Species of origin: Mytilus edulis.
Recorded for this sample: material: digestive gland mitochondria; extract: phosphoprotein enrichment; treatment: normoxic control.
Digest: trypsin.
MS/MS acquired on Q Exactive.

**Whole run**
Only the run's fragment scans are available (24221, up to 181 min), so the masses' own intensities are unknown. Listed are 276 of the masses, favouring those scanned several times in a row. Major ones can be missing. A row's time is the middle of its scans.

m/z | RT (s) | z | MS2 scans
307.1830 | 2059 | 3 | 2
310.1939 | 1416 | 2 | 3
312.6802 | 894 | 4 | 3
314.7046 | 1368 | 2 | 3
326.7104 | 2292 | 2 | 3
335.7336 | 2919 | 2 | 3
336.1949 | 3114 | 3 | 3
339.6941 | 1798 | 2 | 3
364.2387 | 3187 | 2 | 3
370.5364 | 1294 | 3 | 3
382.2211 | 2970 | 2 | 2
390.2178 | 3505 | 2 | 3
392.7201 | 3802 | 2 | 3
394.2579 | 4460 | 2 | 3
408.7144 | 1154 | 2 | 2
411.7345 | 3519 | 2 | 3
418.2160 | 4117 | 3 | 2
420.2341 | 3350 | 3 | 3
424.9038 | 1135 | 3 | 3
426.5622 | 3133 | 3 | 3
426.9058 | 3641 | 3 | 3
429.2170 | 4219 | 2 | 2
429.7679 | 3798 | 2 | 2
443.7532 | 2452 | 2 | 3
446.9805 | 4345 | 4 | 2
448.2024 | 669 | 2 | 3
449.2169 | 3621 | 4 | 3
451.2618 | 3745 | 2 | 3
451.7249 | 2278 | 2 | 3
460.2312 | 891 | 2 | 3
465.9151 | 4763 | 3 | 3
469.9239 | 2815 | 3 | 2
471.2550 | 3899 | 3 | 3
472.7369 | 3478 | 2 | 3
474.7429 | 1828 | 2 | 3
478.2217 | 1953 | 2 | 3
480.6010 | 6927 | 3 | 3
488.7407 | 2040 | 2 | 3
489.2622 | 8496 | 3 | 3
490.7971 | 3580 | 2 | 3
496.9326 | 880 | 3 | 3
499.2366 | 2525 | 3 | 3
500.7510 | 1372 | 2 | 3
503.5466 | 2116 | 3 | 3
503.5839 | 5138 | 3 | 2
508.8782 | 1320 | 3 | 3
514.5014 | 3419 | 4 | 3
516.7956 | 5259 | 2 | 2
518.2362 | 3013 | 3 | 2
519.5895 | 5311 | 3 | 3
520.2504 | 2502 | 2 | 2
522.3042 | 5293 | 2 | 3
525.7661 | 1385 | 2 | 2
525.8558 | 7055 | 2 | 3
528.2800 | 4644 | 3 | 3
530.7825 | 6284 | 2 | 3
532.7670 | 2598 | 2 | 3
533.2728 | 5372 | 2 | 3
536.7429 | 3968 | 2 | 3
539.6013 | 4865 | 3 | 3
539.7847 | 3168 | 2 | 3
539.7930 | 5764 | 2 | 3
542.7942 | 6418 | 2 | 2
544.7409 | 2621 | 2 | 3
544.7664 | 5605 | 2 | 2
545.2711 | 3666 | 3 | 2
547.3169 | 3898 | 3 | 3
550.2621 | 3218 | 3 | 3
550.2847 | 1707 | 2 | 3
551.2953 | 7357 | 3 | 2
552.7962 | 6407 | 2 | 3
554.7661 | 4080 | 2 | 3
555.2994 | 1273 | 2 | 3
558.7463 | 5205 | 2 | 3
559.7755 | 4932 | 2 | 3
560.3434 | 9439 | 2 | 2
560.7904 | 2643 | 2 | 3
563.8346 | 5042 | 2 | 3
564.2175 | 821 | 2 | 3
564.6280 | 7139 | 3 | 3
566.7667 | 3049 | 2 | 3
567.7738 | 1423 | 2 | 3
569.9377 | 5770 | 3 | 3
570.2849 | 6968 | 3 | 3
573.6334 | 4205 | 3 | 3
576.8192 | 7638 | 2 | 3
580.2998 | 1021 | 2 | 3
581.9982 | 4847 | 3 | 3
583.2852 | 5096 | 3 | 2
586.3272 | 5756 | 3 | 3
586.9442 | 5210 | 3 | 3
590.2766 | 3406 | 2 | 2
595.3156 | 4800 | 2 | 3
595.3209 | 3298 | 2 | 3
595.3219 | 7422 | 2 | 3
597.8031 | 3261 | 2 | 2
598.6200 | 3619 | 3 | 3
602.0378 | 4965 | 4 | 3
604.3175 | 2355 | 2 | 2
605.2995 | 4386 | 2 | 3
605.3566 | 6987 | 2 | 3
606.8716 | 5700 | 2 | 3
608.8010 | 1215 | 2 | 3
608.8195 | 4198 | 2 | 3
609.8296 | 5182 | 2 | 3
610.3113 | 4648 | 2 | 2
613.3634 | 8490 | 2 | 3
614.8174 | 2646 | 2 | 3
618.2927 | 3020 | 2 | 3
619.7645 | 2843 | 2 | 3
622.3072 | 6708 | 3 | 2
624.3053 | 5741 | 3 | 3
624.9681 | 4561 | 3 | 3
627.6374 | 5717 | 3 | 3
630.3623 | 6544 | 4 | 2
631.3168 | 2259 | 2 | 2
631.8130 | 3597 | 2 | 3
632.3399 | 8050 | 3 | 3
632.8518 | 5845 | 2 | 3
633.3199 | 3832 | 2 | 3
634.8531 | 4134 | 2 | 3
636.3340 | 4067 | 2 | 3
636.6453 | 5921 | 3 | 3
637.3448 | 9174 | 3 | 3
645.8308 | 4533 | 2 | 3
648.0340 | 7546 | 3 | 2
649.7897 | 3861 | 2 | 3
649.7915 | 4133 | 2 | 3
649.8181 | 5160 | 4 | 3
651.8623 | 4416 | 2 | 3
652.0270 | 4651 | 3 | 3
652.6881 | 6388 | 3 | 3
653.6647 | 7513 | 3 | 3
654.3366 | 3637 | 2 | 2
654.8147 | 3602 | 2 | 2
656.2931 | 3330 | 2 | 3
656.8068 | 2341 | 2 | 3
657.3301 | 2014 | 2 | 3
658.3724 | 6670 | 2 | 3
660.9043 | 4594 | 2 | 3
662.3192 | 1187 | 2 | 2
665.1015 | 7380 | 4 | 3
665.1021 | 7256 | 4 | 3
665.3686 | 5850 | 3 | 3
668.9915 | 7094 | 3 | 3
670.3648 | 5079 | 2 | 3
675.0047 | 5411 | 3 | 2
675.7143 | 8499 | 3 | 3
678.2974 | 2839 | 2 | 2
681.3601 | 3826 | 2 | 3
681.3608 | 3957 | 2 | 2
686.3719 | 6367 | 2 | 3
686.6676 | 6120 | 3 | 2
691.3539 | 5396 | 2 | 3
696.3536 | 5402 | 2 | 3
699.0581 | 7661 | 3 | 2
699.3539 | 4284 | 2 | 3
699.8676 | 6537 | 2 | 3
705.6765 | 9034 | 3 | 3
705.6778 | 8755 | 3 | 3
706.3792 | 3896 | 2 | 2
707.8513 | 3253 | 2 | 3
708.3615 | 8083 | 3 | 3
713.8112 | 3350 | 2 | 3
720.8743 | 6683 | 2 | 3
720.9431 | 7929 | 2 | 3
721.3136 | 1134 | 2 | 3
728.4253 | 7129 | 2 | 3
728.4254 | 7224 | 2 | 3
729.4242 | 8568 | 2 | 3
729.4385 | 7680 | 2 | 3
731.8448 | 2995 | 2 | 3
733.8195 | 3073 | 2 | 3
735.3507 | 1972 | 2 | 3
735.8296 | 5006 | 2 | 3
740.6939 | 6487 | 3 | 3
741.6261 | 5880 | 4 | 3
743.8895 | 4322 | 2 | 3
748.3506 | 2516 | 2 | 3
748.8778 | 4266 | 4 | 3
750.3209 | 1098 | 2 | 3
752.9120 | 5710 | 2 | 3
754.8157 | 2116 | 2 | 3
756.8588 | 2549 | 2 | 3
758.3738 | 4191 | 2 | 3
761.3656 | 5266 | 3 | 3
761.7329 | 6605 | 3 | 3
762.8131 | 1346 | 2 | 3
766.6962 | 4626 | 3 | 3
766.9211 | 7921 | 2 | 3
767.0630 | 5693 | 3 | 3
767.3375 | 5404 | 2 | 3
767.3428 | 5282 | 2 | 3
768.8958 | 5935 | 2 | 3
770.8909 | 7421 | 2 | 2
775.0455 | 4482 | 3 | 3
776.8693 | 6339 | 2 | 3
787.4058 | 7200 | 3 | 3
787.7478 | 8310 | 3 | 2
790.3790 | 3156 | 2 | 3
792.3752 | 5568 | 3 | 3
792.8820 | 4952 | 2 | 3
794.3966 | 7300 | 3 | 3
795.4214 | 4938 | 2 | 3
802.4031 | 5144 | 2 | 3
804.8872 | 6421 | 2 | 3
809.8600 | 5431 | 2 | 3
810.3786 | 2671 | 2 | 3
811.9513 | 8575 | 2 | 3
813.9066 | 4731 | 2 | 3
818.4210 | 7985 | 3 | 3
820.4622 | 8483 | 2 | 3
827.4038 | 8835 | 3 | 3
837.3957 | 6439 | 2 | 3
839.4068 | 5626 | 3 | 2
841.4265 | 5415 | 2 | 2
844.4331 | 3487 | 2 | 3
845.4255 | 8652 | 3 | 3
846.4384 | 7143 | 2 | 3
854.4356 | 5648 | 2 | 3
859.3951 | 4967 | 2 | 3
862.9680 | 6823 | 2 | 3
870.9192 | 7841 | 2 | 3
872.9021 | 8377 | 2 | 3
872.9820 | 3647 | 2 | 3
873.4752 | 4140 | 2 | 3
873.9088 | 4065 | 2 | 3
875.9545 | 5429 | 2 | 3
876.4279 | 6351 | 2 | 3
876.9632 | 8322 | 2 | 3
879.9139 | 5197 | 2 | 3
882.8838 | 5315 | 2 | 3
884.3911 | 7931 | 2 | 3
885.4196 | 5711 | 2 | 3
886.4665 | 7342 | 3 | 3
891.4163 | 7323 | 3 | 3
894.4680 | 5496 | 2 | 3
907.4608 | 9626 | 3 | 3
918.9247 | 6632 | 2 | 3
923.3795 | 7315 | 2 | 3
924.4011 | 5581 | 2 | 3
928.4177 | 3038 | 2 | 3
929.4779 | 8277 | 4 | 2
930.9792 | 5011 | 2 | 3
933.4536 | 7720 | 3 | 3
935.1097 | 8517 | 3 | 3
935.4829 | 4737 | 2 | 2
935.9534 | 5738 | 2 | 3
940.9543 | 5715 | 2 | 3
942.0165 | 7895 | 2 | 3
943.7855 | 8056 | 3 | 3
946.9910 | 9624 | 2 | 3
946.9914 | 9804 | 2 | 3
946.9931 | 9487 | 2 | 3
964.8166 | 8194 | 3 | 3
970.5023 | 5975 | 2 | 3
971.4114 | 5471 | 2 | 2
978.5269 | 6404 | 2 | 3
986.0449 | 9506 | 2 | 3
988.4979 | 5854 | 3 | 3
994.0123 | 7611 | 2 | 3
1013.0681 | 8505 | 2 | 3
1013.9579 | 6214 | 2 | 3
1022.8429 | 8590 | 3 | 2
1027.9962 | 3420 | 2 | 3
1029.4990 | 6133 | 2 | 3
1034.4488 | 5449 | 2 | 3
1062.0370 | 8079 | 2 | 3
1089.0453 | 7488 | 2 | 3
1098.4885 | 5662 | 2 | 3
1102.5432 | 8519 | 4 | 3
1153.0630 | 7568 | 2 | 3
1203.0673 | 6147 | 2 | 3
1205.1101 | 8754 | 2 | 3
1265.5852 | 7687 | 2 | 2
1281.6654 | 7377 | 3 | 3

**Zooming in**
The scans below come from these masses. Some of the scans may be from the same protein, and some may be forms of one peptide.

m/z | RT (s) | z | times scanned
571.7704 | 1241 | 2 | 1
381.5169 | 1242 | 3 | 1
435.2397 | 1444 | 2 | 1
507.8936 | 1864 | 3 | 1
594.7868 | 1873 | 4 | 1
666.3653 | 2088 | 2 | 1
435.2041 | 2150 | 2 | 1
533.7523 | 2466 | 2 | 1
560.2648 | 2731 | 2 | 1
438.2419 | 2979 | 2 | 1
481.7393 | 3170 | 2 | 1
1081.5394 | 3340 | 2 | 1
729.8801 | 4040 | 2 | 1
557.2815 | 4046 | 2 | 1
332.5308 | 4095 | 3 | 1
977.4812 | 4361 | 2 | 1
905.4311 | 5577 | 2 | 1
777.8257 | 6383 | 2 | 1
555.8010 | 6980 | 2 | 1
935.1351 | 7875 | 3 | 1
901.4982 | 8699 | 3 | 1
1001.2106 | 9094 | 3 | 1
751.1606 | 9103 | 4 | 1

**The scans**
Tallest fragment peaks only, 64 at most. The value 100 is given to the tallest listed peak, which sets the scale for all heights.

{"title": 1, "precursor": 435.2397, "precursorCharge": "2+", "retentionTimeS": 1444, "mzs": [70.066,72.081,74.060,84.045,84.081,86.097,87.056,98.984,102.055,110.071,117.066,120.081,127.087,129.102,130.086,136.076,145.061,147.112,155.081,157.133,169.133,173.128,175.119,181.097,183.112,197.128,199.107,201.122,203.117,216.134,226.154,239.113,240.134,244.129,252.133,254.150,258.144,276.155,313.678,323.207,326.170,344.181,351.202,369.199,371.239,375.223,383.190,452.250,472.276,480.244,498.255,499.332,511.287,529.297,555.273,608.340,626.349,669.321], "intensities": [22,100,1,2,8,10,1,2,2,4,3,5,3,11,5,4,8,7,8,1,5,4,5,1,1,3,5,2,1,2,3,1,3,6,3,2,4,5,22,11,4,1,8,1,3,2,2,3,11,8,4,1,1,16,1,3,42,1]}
What it could be: {"SGVPGPVEK": "confident"}
Fragment annotation: 70.07 (P immonium); 72.08 (V immonium); 84.05 (E-H2O immonium); 84.08 (K-NH3 immonium); 102.06 (E immonium); 117.07 (a2+); 127.09 (PG-CO internal); 129.10 (y1-H2O+); 130.09 (y1-NH3+); 145.06 (b2+); 147.11 (y1+); 155.08 (PG internal); 169.13 (VP-CO internal); 197.13 (VP internal); 216.13 (a3+); 244.13 (b3+); 252.13 (PGP internal); 254.15 (GVP internal); 258.14 (y2-H2O+); 276.16 (y2+); 313.68 (y6++); 326.17 (PVE internal); 351.20 (VPGP internal); 375.22 (y3+); 383.19 (GPVE internal); 472.28 (y4+); 480.24 (PGPVE internal); 511.29 (y5-H2O+); 529.30 (y5+); 608.34 (y6-H2O+); 626.35 (y6+)

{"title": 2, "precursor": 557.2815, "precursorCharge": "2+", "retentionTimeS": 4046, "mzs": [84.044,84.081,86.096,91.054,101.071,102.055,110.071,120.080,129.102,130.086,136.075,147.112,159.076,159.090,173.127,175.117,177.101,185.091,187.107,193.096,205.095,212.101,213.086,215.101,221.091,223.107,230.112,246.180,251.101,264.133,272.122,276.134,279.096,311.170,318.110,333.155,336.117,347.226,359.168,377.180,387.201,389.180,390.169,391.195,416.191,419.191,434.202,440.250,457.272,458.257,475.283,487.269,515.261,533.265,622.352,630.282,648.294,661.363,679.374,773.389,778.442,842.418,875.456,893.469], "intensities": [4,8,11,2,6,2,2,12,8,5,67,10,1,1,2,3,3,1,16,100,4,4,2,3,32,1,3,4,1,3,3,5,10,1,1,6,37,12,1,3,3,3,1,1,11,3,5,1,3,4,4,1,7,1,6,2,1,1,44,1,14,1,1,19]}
What it could be: {"GYDVGFQTVK": "confident"}
Fragment annotation: 84.04 (Q-NH3 immonium); 84.08 (K-NH3 immonium); 101.07 (Q immonium); 120.08 (F immonium); 129.10 (y1-H2O+); 130.09 (y1-NH3+); 136.08 (Y immonium); 147.11 (y1+); 177.10 (GF-CO internal); 187.11 (DV-CO internal); 193.10 (a2+); 205.10 (GF internal); 212.10 (QT-H2O internal); 215.10 (DV internal); 221.09 (b2+); 230.11 (QT internal); 246.18 (y2+); 251.10 (YD-CO internal); 272.12 (DVG internal); 276.13 (FQ internal); 279.10 (YD internal); 318.11 (b3-H2O+); 333.16 (GFQ internal); 336.12 (b3+); 347.23 (y3+); 359.17 (FQT-H2O internal); 377.18 (FQT internal); 419.19 (DVGF internal); 434.20 (GFQT internal); 457.27 (y4-H2O+); 458.26 (y4-NH3+); 475.28 (y4+); 622.35 (y5+); 661.36 (y6-H2O+); 679.37 (y6+); 778.44 (y7+); 875.46 (y8-H2O+); 893.47 (y8+)

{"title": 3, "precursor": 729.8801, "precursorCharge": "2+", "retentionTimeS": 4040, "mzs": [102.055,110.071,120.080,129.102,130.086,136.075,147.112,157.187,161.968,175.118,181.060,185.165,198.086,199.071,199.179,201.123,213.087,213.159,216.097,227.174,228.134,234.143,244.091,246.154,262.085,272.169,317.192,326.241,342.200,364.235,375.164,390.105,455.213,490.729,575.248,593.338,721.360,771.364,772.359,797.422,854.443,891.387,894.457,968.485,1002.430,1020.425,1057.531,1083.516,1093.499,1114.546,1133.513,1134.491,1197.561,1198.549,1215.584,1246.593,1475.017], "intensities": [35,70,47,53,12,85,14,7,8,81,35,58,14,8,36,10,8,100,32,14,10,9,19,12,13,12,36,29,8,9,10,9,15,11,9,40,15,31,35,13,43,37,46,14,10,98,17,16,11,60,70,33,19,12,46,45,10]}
What it could be: {"VLLIETNTNGNDR": "confident"}
Fragment annotation: 102.06 (E immonium); 175.12 (y1+); 185.17 (a2+); 213.16 (b2+); 326.24 (b3+); 575.25 (y5+); 721.36 (prec-NH3++); 891.39 (y8+); 1002.43 (y9-H2O+); 1020.43 (y9+); 1133.51 (y10+); 1246.59 (y11+)

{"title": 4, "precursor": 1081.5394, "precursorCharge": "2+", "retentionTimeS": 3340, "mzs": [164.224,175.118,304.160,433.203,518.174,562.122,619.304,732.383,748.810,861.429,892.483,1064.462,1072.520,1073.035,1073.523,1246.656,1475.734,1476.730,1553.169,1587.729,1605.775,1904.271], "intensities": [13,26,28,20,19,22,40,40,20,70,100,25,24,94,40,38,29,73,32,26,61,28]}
What it could be: {"VTENLENDEKKELSVEER as its M+1 isotope": "probable"}
Fragment annotation: 175.12 (y1+); 304.16 (y2+); 433.20 (y3+); 619.30 (y5+); 732.38 (y6+); 861.43 (y7+); 1072.52 (prec-NH3++); 1246.66 (y10+); 1475.73 (y12+); 1476.73 (y12+ M+1); 1587.73 (y13-NH3+)

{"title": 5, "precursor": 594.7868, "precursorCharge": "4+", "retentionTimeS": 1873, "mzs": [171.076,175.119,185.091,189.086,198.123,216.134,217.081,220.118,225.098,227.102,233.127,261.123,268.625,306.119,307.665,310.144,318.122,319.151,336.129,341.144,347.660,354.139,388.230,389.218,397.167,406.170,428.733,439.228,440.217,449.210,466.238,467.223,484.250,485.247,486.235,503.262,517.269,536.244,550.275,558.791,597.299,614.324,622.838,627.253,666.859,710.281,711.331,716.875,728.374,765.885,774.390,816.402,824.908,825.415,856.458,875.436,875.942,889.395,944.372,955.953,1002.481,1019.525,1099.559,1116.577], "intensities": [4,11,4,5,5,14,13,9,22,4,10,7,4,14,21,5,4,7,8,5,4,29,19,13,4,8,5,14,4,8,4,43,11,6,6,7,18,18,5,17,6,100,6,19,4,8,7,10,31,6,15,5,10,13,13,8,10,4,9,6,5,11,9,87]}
What it could be: {"HSEIC(cam)TTDTSKPYKNPENVR": "confident"}
Fragment annotation: 171.08 (TS-H2O internal); 175.12 (y1+); 189.09 (TS internal); 198.12 (SK-H2O internal); 216.13 (SK internal); 217.08 (SE internal); 225.10 (b2+); 227.10 (PE internal); 233.13 (PY-CO internal); 261.12 (PY internal); 307.67 (y5++); 336.13 (b3-H2O+); 341.14 (NPE internal); 354.14 (b3+); 388.23 (y3+); 389.22 (KPY internal); 406.17 (b7-H2O++); 428.73 (y7++); 439.23 (a4+); 449.21 (b4-H2O+); 467.22 (b4+); 503.26 (PYKN internal); 517.27 (y4+); 550.28 (y14+++); 558.79 (y9++); 597.30 (y5-NH3+); 614.32 (y5+); 622.84 (y10++); 627.25 (b5+); 710.28 (b6-H2O+); 711.33 (y6-NH3+); 716.88 (y12++); 728.37 (y6+); 765.89 (y13-NH3++); 774.39 (y13++); 816.40 (y14-NH3++); 824.91 (y14++); 825.42 (y14++ M+1); 856.46 (y7+); 875.44 (y15++); 875.94 (y15++ M+1); 944.37 (b8+); 1019.53 (y8+); 1099.56 (y9-NH3+); 1116.58 (y9+)

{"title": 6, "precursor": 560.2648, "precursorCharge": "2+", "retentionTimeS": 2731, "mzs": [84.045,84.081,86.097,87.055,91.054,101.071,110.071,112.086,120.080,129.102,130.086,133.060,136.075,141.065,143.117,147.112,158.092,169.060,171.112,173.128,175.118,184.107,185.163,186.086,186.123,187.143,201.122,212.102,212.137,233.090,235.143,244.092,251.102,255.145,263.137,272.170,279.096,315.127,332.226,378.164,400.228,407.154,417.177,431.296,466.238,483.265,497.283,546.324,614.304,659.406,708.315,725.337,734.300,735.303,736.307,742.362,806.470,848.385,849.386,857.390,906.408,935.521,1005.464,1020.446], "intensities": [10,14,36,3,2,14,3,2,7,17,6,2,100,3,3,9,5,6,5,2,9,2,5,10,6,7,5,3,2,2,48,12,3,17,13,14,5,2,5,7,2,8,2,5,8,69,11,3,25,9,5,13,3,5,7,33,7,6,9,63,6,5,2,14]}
What it could be: {"VYDQMPNPR": "confident"}
Fragment annotation: 84.05 (Q-NH3 immonium); 87.06 (N immonium); 101.07 (Q immonium); 112.09 (R-NH3 immonium); 136.08 (Y immonium); 158.09 (y1-NH3+); 175.12 (y1+); 184.11 (PN-CO internal); 212.10 (PN internal); 235.14 (a2+); 244.09 (DQ internal); 251.10 (YD-CO internal); 255.15 (y2-NH3+); 263.14 (b2+); 272.17 (y2+); 279.10 (YD internal); 378.16 (b3+); 407.15 (YDQ internal); 466.24 (y4-NH3+); 483.27 (y4+); 614.30 (y5+); 725.34 (y6-NH3+); 742.36 (y6+); 857.39 (y7+); 1020.45 (y8+)

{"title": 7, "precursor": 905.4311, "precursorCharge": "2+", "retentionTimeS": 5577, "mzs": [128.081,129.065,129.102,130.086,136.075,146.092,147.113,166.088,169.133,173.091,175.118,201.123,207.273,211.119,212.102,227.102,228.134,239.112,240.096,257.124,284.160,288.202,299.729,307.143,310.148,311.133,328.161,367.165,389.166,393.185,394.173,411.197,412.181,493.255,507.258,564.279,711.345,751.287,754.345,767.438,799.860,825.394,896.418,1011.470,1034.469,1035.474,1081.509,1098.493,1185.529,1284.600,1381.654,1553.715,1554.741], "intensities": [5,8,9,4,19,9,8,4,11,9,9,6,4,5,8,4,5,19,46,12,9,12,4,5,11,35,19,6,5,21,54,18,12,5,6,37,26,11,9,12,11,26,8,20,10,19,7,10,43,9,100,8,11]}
What it could be: {"QQATPVSSWNFGISC(cam)K": "confident"}
Fragment annotation: 129.10 (y1-H2O+); 130.09 (y1-NH3+); 147.11 (y1+); 173.09 (AT internal); 201.12 (IS internal); 239.11 (b2-H2O+); 240.10 (b2-NH3+); 257.12 (b2+); 284.16 (PVS internal); 307.14 (y2+); 310.15 (b3-H2O+); 311.13 (b3-NH3+); 328.16 (b3+); 394.17 (y3+); 411.20 (b4-H2O+); 412.18 (b4-NH3+); 507.26 (y4+); 564.28 (y5+); 711.35 (y6+); 825.39 (y7+); 896.42 (prec-H2O++); 1011.47 (y8+); 1081.51 (b10-H2O+); 1098.49 (y9+); 1185.53 (y10+); 1284.60 (y11+); 1381.65 (y12+)

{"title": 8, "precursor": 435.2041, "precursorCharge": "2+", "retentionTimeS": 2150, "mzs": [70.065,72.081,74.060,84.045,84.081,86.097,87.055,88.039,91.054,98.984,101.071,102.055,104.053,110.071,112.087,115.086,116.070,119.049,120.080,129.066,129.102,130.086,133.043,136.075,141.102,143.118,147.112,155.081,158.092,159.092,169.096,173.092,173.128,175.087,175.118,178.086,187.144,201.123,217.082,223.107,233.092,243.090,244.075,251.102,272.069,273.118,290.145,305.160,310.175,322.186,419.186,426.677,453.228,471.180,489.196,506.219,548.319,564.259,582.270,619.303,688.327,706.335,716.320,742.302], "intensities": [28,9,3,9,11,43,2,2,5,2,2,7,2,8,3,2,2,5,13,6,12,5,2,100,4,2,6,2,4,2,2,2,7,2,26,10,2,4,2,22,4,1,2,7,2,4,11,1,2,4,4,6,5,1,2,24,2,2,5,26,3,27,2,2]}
What it could be: {"YSLSEDR": "confident"}
Fragment annotation: 84.05 (E-H2O immonium); 86.10 (L/I immonium); 88.04 (D immonium); 102.06 (E immonium); 112.09 (R-NH3 immonium); 136.08 (Y immonium); 158.09 (y1-NH3+); 173.13 (SL-CO internal); 175.12 (y1+); 201.12 (SL internal); 217.08 (SE internal); 223.11 (a2+); 233.09 (b2-H2O+); 251.10 (b2+); 273.12 (y2-NH3+); 290.15 (y2+); 419.19 (y3+); 489.20 (y4-NH3+); 506.22 (y4+); 619.30 (y5+); 688.33 (y6-H2O+); 706.34 (y6+)

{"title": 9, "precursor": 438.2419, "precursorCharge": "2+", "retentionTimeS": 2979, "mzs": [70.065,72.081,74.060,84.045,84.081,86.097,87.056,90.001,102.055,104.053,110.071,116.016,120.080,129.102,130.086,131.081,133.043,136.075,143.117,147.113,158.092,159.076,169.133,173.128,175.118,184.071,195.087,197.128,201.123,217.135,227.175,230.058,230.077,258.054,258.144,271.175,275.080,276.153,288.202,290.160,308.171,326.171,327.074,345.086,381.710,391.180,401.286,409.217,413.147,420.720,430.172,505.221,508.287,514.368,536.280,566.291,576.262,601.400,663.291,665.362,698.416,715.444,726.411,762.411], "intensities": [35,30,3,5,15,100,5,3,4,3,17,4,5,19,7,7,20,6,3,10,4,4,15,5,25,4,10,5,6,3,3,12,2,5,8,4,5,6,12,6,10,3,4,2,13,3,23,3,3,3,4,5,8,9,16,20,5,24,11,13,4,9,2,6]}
What it could be: {"C(cam)NSLLLR": "confident"}
Fragment annotation: 86.10 (L/I immonium); 87.06 (N immonium); 133.04 (a1+); 158.09 (y1-NH3+); 175.12 (y1+); 258.05 (b2-NH3+); 271.18 (y2-NH3+); 275.08 (b2+); 288.20 (y2+); 345.09 (b3-NH3+); 401.29 (y3+); 514.37 (y4+); 601.40 (y5+); 698.42 (y6-NH3+); 715.44 (y6+)

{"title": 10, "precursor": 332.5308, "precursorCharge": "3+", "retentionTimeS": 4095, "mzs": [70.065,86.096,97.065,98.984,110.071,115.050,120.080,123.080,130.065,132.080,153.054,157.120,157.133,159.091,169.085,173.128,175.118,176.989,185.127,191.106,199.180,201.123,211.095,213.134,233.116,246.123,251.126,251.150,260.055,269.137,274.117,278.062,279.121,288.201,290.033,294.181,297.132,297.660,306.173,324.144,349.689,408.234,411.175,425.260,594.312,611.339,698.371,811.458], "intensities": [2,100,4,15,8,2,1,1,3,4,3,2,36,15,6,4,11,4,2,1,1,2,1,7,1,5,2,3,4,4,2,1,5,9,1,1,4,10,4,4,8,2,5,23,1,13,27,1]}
What it could be: {"AILSWHIR": "confident"}
Fragment annotation: 86.10 (L/I immonium); 110.07 (H immonium); 157.13 (a2+); 159.09 (W immonium); 173.13 (LS-CO internal); 175.12 (y1+); 185.13 (b2+); 201.12 (LS internal); 213.13 (y3++); 246.12 (SW-CO internal); 251.15 (HI internal); 274.12 (SW internal); 288.20 (y2+); 297.66 (y4-NH3++); 306.17 (y4++); 324.14 (WH internal); 349.69 (y5++); 408.23 (y3-NH3+); 411.18 (SWH internal); 425.26 (y3+); 594.31 (y4-NH3+); 611.34 (y4+); 698.37 (y5+); 811.46 (y6+)

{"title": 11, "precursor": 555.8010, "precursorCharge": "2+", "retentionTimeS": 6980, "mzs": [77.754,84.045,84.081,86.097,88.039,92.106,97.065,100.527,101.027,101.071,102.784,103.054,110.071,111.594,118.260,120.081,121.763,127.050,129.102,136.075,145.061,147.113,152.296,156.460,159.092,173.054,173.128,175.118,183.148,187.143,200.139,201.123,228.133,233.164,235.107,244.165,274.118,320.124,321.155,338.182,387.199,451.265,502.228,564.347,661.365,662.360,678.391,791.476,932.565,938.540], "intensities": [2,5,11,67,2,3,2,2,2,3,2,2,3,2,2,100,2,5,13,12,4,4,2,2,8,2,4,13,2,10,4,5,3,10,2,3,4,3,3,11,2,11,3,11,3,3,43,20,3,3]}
What it could be: {"GDFLNLIYR": "confident"}
Fragment annotation: 86.10 (L/I immonium); 88.04 (D immonium); 120.08 (F immonium); 136.08 (Y immonium); 145.06 (a2+); 173.05 (b2+); 175.12 (y1+); 200.14 (LN-CO internal); 228.13 (LN internal); 320.12 (b3+); 321.16 (y2-NH3+); 338.18 (y2+); 451.27 (y3+); 564.35 (y4+); 661.37 (y5-NH3+); 678.39 (y5+); 791.48 (y6+); 938.54 (y7+)

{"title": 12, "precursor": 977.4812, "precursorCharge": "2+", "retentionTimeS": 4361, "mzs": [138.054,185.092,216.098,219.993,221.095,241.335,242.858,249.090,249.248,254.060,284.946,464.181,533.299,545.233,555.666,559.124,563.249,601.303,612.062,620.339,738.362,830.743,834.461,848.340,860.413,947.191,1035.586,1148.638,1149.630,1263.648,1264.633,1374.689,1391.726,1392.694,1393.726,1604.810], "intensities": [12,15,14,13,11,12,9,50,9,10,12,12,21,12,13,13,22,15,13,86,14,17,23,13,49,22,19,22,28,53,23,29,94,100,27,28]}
What it could be: {"M(ox)TTNVQDNSLTISGTISR": "confident"}
Fragment annotation: 185.09 (b2-CH4SO+); 216.10 (TN internal); 221.10 (a2+); 249.09 (b2+); 464.18 (b4+); 533.30 (y5+); 545.23 (b5-H2O+); 563.25 (b5+); 620.34 (y6+); 834.46 (y8+); 1148.64 (y11+); 1263.65 (y12+); 1374.69 (y13-NH3+); 1391.73 (y13+); 1604.81 (y15+)

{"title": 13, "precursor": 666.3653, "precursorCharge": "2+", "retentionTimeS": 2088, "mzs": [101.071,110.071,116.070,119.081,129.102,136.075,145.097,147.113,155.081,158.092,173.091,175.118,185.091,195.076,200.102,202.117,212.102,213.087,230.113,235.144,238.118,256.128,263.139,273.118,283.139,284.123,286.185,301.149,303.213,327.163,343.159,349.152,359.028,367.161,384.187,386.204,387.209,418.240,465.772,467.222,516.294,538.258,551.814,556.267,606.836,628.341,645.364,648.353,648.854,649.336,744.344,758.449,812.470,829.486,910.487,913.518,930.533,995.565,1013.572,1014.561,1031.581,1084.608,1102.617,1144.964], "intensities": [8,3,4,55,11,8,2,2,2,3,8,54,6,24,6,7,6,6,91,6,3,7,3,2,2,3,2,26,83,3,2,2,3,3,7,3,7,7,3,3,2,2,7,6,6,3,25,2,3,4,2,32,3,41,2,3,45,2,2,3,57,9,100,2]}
What it could be: {"TQATTAINLDKR": "confident"}
Fragment annotation: 101.07 (Q immonium); 145.10 (AT-CO internal); 155.08 (AT-H2O internal); 158.09 (y1-NH3+); 173.09 (AT internal); 175.12 (y1+); 200.10 (QA internal); 202.12 (a2+); 212.10 (b2-H2O+); 213.09 (b2-NH3+); 230.11 (b2+); 283.14 (b3-H2O+); 284.12 (b3-NH3+); 286.19 (y2-NH3+); 301.15 (b3+); 303.21 (y2+); 343.16 (NLD internal); 384.19 (b4-H2O+); 418.24 (y3+); 465.77 (y8++); 516.29 (y9++); 551.81 (y10++); 556.27 (b6-H2O+); 606.84 (y11-H2O++); 628.34 (y5-NH3+); 645.36 (y5+); 758.45 (y6+); 829.49 (y7+); 930.53 (y8+); 1013.57 (y9-H2O+); 1014.56 (y9-NH3+); 1031.58 (y9+); 1084.61 (y10-H2O+); 1102.62 (y10+)

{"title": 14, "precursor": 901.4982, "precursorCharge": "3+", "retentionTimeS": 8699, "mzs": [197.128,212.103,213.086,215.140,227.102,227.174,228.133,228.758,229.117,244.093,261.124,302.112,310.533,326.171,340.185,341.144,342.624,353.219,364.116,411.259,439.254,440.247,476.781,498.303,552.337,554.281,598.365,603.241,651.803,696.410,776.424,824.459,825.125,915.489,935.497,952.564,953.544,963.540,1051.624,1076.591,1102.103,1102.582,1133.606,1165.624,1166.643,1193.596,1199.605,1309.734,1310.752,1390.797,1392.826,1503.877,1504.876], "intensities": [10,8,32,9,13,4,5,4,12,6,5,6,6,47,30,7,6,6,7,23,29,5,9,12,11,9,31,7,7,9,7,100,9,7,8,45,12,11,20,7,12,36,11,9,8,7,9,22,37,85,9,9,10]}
What it could be: {"LPDIIDFDNGVLPELVKPEPNLVR": "probable"}
Fragment annotation: 212.10 (PN internal); 213.09 (PD internal); 227.10 (PE internal); 227.17 (II internal); 228.13 (NL internal); 229.12 (DI internal); 326.17 (b3+); 340.19 (LPE internal); 341.14 (EPN internal); 411.26 (a4+); 439.25 (b4+); 476.78 (y8++); 552.34 (b5+); 554.28 (PDIID internal); 598.37 (y5+); 824.46 (y7+); 952.56 (y8+); 1051.62 (y9+); 1390.80 (y12+); 1503.88 (y13+); 1504.88 (y13+ M+1)

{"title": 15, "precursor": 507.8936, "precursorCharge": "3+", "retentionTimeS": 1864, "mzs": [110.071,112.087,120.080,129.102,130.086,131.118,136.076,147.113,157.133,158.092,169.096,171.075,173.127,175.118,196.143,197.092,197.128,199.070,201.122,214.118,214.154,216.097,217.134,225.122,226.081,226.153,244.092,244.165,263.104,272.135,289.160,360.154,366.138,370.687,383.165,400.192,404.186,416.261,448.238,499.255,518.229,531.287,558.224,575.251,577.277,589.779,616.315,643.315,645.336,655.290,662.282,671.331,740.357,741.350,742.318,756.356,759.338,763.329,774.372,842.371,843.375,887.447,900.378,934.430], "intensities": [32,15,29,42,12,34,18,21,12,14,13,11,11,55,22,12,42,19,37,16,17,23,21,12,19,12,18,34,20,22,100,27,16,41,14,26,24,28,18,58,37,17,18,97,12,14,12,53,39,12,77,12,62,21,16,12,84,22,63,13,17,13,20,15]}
What it could be: {"NERPFDTSGNDNR": "confident"}
Fragment annotation: 112.09 (R-NH3 immonium); 120.08 (F immonium); 158.09 (y1-NH3+); 175.12 (y1+); 216.10 (a2+); 226.08 (b2-H2O+); 244.09 (b2+); 272.14 (y2-NH3+); 289.16 (y2+); 360.15 (PFD internal); 383.17 (b3-NH3+); 400.19 (b3+); 404.19 (y3+); 518.23 (y4+); 558.22 (y5-NH3+); 575.25 (y5+); 662.28 (y6+); 742.32 (b6-NH3+); 759.34 (b6+); 763.33 (y7+); 842.37 (b7-H2O+)

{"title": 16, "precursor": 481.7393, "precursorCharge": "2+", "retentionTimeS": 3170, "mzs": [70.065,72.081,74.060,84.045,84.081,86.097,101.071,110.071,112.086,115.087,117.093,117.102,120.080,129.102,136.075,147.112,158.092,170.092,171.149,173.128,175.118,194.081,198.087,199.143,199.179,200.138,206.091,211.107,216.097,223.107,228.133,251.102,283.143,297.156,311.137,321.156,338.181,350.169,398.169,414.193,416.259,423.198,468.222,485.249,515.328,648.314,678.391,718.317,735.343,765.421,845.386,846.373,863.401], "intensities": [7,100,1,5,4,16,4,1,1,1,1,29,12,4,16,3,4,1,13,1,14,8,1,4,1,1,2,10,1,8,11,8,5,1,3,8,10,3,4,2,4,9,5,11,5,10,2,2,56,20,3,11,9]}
What it could be: {"VQSYFYR": "confident"}
Fragment annotation: 72.08 (V immonium); 84.05 (Q-NH3 immonium); 101.07 (Q immonium); 112.09 (R-NH3 immonium); 120.08 (F immonium); 136.08 (Y immonium); 158.09 (y1-NH3+); 175.12 (y1+); 198.09 (QS-H2O internal); 200.14 (a2+); 211.11 (b2-NH3+); 216.10 (QS internal); 223.11 (SY-CO internal); 228.13 (b2+); 251.10 (SY internal); 283.14 (YF-CO internal); 297.16 (b3-H2O+); 311.14 (YF internal); 321.16 (y2-NH3+); 338.18 (y2+); 398.17 (SYF internal); 423.20 (y6-H2O++); 468.22 (y3-NH3+); 485.25 (y3+); 648.31 (y4+); 718.32 (y5-NH3+); 735.34 (y5+); 845.39 (y6-H2O+); 846.37 (y6-NH3+); 863.40 (y6+)
Likely interfering peptide: VVSYVIAGR (2+, m/z 482.28): 199.14 (b2+); 416.26 (y4+); 515.33 (y5+); 678.39 (y6+); 765.42 (y7+)

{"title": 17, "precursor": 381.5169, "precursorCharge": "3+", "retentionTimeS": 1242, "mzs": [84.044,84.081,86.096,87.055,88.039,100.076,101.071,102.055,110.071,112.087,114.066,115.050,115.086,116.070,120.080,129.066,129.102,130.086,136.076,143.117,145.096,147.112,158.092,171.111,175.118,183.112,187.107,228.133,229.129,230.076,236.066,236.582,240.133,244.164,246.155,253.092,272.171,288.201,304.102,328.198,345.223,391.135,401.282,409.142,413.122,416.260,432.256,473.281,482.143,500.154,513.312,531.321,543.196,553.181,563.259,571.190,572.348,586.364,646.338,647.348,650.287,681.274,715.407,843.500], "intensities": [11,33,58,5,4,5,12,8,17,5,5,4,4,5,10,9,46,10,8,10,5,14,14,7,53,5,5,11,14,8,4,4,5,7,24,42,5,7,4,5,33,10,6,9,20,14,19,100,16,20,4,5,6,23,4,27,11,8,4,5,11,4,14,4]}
What it could be: {"DHC(cam)SAVGAVAR": "confident"}
Fragment annotation: 88.04 (a1+); 101.07 (GA-CO internal); 110.07 (H immonium); 112.09 (R-NH3 immonium); 129.07 (GA internal); 143.12 (AV-CO internal); 158.09 (y1-NH3+); 171.11 (AV internal); 175.12 (y1+); 228.13 (AVG internal); 229.13 (y2-NH3+); 246.16 (y2+); 253.09 (b2+); 328.20 (y3-NH3+); 345.22 (y3+); 413.12 (b3+); 416.26 (y4+); 473.28 (y5+); 482.14 (b4-H2O+); 500.15 (b4+); 543.20 (a5+); 553.18 (b5-H2O+); 571.19 (b5+); 572.35 (y6+)

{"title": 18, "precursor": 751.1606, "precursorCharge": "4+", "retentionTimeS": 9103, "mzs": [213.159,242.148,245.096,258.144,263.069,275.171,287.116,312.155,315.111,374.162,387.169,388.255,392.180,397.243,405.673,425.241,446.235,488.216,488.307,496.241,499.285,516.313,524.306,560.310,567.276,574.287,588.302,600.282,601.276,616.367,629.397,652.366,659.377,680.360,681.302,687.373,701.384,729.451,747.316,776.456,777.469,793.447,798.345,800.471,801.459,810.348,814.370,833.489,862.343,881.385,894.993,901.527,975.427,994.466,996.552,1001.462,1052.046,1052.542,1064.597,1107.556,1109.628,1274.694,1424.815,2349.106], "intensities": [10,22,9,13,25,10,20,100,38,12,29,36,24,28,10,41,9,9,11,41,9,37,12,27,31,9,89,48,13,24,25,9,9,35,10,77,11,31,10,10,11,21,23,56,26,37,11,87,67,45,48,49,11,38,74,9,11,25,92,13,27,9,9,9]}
What it could be: {"IVPVDIYVPGC(cam)PPTAEALLYGFLQLQK": "confident"}
Fragment annotation: 213.16 (b2+); 258.14 (y2-NH3+); 275.17 (y2+); 312.16 (PVD internal); 315.11 (PGC(cam) internal); 388.26 (y3+); 392.18 (DIY internal); 425.24 (PVDI internal); 496.24 (PPTAE internal); 499.29 (y4-NH3+); 516.31 (y4+); 524.31 (b5+); 567.28 (PPTAEA internal); 588.30 (PVDIY internal); 629.40 (y5+); 687.37 (PVDIYV internal); 776.46 (y6+); 833.49 (y7+); 894.99 (y16++); 996.55 (y8+); 1052.05 (y19++); 1052.54 (y19++ M+1); 1109.63 (y9+)

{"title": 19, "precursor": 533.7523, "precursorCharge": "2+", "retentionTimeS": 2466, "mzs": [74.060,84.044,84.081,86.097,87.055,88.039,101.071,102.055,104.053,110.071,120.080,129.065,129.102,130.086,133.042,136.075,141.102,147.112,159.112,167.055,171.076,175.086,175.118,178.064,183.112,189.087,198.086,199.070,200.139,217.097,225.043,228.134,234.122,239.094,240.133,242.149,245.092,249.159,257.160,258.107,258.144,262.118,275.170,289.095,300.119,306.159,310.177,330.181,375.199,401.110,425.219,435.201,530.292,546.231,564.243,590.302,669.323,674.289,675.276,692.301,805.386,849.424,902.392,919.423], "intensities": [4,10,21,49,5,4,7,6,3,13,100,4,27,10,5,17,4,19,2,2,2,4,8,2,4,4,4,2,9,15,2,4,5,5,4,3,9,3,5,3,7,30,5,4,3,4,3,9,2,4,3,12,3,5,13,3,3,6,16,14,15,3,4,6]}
What it could be: {"FNIQEC(cam)QK": "confident"}
Fragment annotation: 84.04 (E-H2O immonium); 84.08 (K-NH3 immonium); 86.10 (L/I immonium); 87.06 (N immonium); 101.07 (Q immonium); 102.06 (E immonium); 120.08 (F immonium); 129.10 (y1-H2O+); 130.09 (y1-NH3+); 133.04 (C(cam) immonium); 147.11 (y1+); 200.14 (NI-CO internal); 228.13 (NI internal); 234.12 (a2+); 242.15 (IQ internal); 245.09 (b2-NH3+); 257.16 (y2-H2O+); 258.11 (QE internal); 258.14 (y2-NH3+); 262.12 (b2+); 275.17 (y2+); 289.10 (C(cam)Q internal); 375.20 (b3+); 435.20 (y3+); 546.23 (y4-H2O+); 564.24 (y4+); 674.29 (y5-H2O+); 675.28 (y5-NH3+); 692.30 (y5+); 805.39 (y6+); 919.42 (y7+)

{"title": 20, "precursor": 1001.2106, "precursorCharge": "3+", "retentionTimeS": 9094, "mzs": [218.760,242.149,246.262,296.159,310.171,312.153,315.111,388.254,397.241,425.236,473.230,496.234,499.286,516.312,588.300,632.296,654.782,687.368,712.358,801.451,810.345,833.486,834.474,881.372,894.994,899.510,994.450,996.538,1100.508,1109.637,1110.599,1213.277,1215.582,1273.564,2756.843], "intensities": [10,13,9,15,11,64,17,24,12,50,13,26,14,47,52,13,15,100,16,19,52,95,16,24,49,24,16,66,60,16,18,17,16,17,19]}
The same neutral mass as scan 18, at another charge and at about the same time. Recurring here: scan 18's y3+, y4+, y7+, y8+, y9+ and y16++.
What it could be: {"IVPVDIYVPGC(cam)PPTAEALLYGFLQLQK": "probable"}
Fragment annotation: 296.16 (PPT internal); 312.15 (PVD internal); 315.11 (PGC(cam) internal); 388.25 (y3+); 425.24 (PVDI internal); 499.29 (y4-NH3+); 516.31 (y4+); 588.30 (PVDIY internal); 687.37 (PVDIYV internal); 833.49 (y7+); 894.99 (y16++); 899.51 (b8+); 996.54 (y8+); 1109.64 (y9+)

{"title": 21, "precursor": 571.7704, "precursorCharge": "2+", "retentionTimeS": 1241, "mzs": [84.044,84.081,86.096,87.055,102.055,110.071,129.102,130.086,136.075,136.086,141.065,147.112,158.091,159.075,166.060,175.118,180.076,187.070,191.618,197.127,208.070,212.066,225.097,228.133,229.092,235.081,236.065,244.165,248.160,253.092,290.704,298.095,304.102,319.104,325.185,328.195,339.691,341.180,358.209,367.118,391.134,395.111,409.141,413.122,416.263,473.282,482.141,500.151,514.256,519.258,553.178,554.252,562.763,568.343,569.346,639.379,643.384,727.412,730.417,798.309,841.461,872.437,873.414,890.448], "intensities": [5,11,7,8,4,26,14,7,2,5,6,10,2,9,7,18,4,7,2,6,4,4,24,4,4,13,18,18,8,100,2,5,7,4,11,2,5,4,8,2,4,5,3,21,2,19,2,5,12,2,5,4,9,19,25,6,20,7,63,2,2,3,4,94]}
The same neutral mass as scan 17, in a different charge state and at about the same time. The peaks in common include scan 17's b2+, b3+, b4+, y1+, y4+ and y5+.
What it could be: {"DHC(cam)SAVGAVAR": "confident"}
Fragment annotation: 110.07 (H immonium); 141.07 (SA-H2O internal); 158.09 (y1-NH3+); 159.08 (SA internal); 175.12 (y1+); 225.10 (a2+); 228.13 (AVG internal); 235.08 (b2-H2O+); 253.09 (b2+); 298.10 (HC(cam) internal); 319.10 (C(cam)SA internal); 328.20 (y3-NH3+); 395.11 (b3-H2O+); 413.12 (b3+); 416.26 (y4+); 473.28 (y5+); 482.14 (b4-H2O+); 500.15 (b4+); 514.26 (y10++); 553.18 (b5-H2O+); 562.76 (prec-H2O++); 643.38 (y7+); 730.42 (y8+); 798.31 (b8+); 872.44 (y9-H2O+); 873.41 (y9-NH3+); 890.45 (y9+)

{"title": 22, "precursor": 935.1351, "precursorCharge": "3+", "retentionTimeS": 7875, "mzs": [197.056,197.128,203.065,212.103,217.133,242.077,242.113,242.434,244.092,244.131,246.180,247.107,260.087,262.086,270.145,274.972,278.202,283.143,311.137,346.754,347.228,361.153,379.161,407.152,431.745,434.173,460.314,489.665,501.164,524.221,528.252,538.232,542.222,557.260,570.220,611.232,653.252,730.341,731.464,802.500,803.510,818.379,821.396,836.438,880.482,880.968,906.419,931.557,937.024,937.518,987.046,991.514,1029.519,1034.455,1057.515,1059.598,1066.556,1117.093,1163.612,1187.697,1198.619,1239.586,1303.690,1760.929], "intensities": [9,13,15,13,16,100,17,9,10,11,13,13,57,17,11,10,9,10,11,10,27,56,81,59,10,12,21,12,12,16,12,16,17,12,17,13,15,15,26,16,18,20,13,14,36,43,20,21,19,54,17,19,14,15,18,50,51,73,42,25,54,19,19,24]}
What it could be: {"DSGFYTC(cam)VITNELDKQEASAILTVK as its M+1 isotope": "confident"}
Fragment annotation: 203.07 (b2+); 242.08 (b3-H2O+); 244.09 (NE internal); 246.18 (y2+); 260.09 (b3+); 262.09 (TC(cam) internal); 278.20 (y5-H2O++); 283.14 (FY-CO internal); 311.14 (FY internal); 347.23 (y3+); 361.15 (TC(cam)V internal); 379.16 (a4+); 407.15 (b4+); 460.31 (y4+); 542.22 (a5+); 570.22 (b5+); 653.25 (b6-H2O+); 731.46 (y7+); 802.50 (y8+); 803.51 (y8+ M+1); 880.48 (y16++); 931.56 (y9+); 937.02 (y17++); 937.52 (y17++ M+1); 1059.60 (y10+); 1066.56 (y19++); 1117.09 (y20++); 1187.70 (y11+); 1198.62 (y21++)

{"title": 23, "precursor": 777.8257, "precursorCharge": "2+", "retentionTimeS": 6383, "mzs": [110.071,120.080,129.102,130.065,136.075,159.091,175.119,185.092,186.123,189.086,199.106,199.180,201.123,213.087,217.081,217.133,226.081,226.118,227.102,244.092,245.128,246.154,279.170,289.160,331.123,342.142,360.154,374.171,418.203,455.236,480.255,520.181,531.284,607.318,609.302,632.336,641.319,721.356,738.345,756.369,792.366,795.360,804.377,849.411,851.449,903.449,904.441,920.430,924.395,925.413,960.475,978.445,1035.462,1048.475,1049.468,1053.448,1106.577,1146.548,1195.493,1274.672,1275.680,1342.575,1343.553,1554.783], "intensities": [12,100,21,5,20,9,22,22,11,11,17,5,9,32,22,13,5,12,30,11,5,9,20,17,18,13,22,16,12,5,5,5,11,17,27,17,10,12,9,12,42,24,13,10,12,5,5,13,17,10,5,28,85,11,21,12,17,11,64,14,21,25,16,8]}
What it could be: {"DPFC(cam)GWC(cam)TLENR": "confident"}
Fragment annotation: 120.08 (F immonium); 159.09 (W immonium); 175.12 (y1+); 185.09 (a2+); 213.09 (b2+); 217.13 (PF-CO internal); 226.08 (EN-H2O internal); 244.09 (EN internal); 245.13 (PF internal); 289.16 (y2+); 342.14 (b3-H2O+); 360.15 (b3+); 418.20 (y3+); 520.18 (b4+); 531.28 (y4+); 632.34 (y5+); 792.37 (y6+); 978.45 (y7+); 1035.46 (y8+); 1195.49 (y9+); 1342.58 (y10+)

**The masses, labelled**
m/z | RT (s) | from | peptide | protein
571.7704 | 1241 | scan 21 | DHC(cam)SAVGAVAR | PLXNA (A0A8S3TIR9)
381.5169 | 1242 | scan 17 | DHC(cam)SAVGAVAR | PLXNA (A0A8S3TIR9)
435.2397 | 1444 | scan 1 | SGVPGPVEK | NRCAM (A0A8S3Q1P9)
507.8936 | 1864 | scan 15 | NERPFDTSGNDNR | NRCAM (A0A8S3Q1P9)
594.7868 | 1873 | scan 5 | HSEIC(cam)TTDTSKPYKNPENVR | NRCAM (A0A8S3Q1P9)
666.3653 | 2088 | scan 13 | TQATTAINLDKR | NRCAM (A0A8S3Q1P9)
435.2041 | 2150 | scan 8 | YSLSEDR | PLXNA (A0A8S3TIR9)
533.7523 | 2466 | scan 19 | FNIQEC(cam)QK | PLXNA (A0A8S3TIR9)
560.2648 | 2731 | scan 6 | VYDQMPNPR | NDUFS7 (A0A8S3PWV8)
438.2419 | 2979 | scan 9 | C(cam)NSLLLR | PLXNA (A0A8S3TIR9)
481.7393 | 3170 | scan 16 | VQSYFYR | NDUFS7 (A0A8S3PWV8)
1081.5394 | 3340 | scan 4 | VTENLENDEKKELSVEER as its M+1 isotope | YWHAB_Q_Z (A0A8S3TGS3)
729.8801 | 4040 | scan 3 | VLLIETNTNGNDR | a variant or close relative of PLXNA (A0A8S3TIR9)
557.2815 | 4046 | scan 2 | GYDVGFQTVK | NRCAM (A0A8S3Q1P9)
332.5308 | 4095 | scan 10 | AILSWHIR | NRCAM (A0A8S3Q1P9)
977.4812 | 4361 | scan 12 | M(ox)TTNVQDNSLTISGTISR | NRCAM (A0A8S3Q1P9)
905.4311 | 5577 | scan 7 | QQATPVSSWNFGISC(cam)K | PLXNA (A0A8S3TIR9)
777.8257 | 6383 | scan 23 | DPFC(cam)GWC(cam)TLENR | PLXNA (A0A8S3TIR9)
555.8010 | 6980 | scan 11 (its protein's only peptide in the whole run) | GDFLNLIYR | Peptidase M28 domain-containing protein (A0A8S3RFE6) (rests on one peptide)
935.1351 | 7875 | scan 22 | DSGFYTC(cam)VITNELDKQEASAILTVK as its M+1 isotope | NRCAM (A0A8S3Q1P9)
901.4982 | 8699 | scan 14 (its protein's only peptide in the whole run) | LPDIIDFDNGVLPELVKPEPNLVR | Probable C-mannosyltransferase DPY19L3 (A0A8S3VHM1) (rests on one peptide)
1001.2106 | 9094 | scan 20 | IVPVDIYVPGC(cam)PPTAEALLYGFLQLQK | NDUFS7 (A0A8S3PWV8)
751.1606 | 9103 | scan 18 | IVPVDIYVPGC(cam)PPTAEALLYGFLQLQK | NDUFS7 (A0A8S3PWV8)

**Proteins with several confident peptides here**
- Scans 1, 2, 5, 10, 12, 13, 15 and 22: 8 peptides of NRCAM (MEDL_4160, A0A8S3Q1P9). These scans cover residues 68-80, 158-165, 169-180, 572-614, 704-723, 936-944 and 981-990 of its 1204 residues.
- Scans 3, 7, 8, 9, 17, 19, 21 and 23: 7 peptides of PLXNA (MEDL_46096, A0A8S3TIR9) or of its close relatives.
- Scans 6, 16, 18 and 20: 3 peptides of NDUFS7 (MEDL_3861, A0A8S3PWV8). These scans cover residues 212-220, 248-274 and 282-288 of its 289 residues.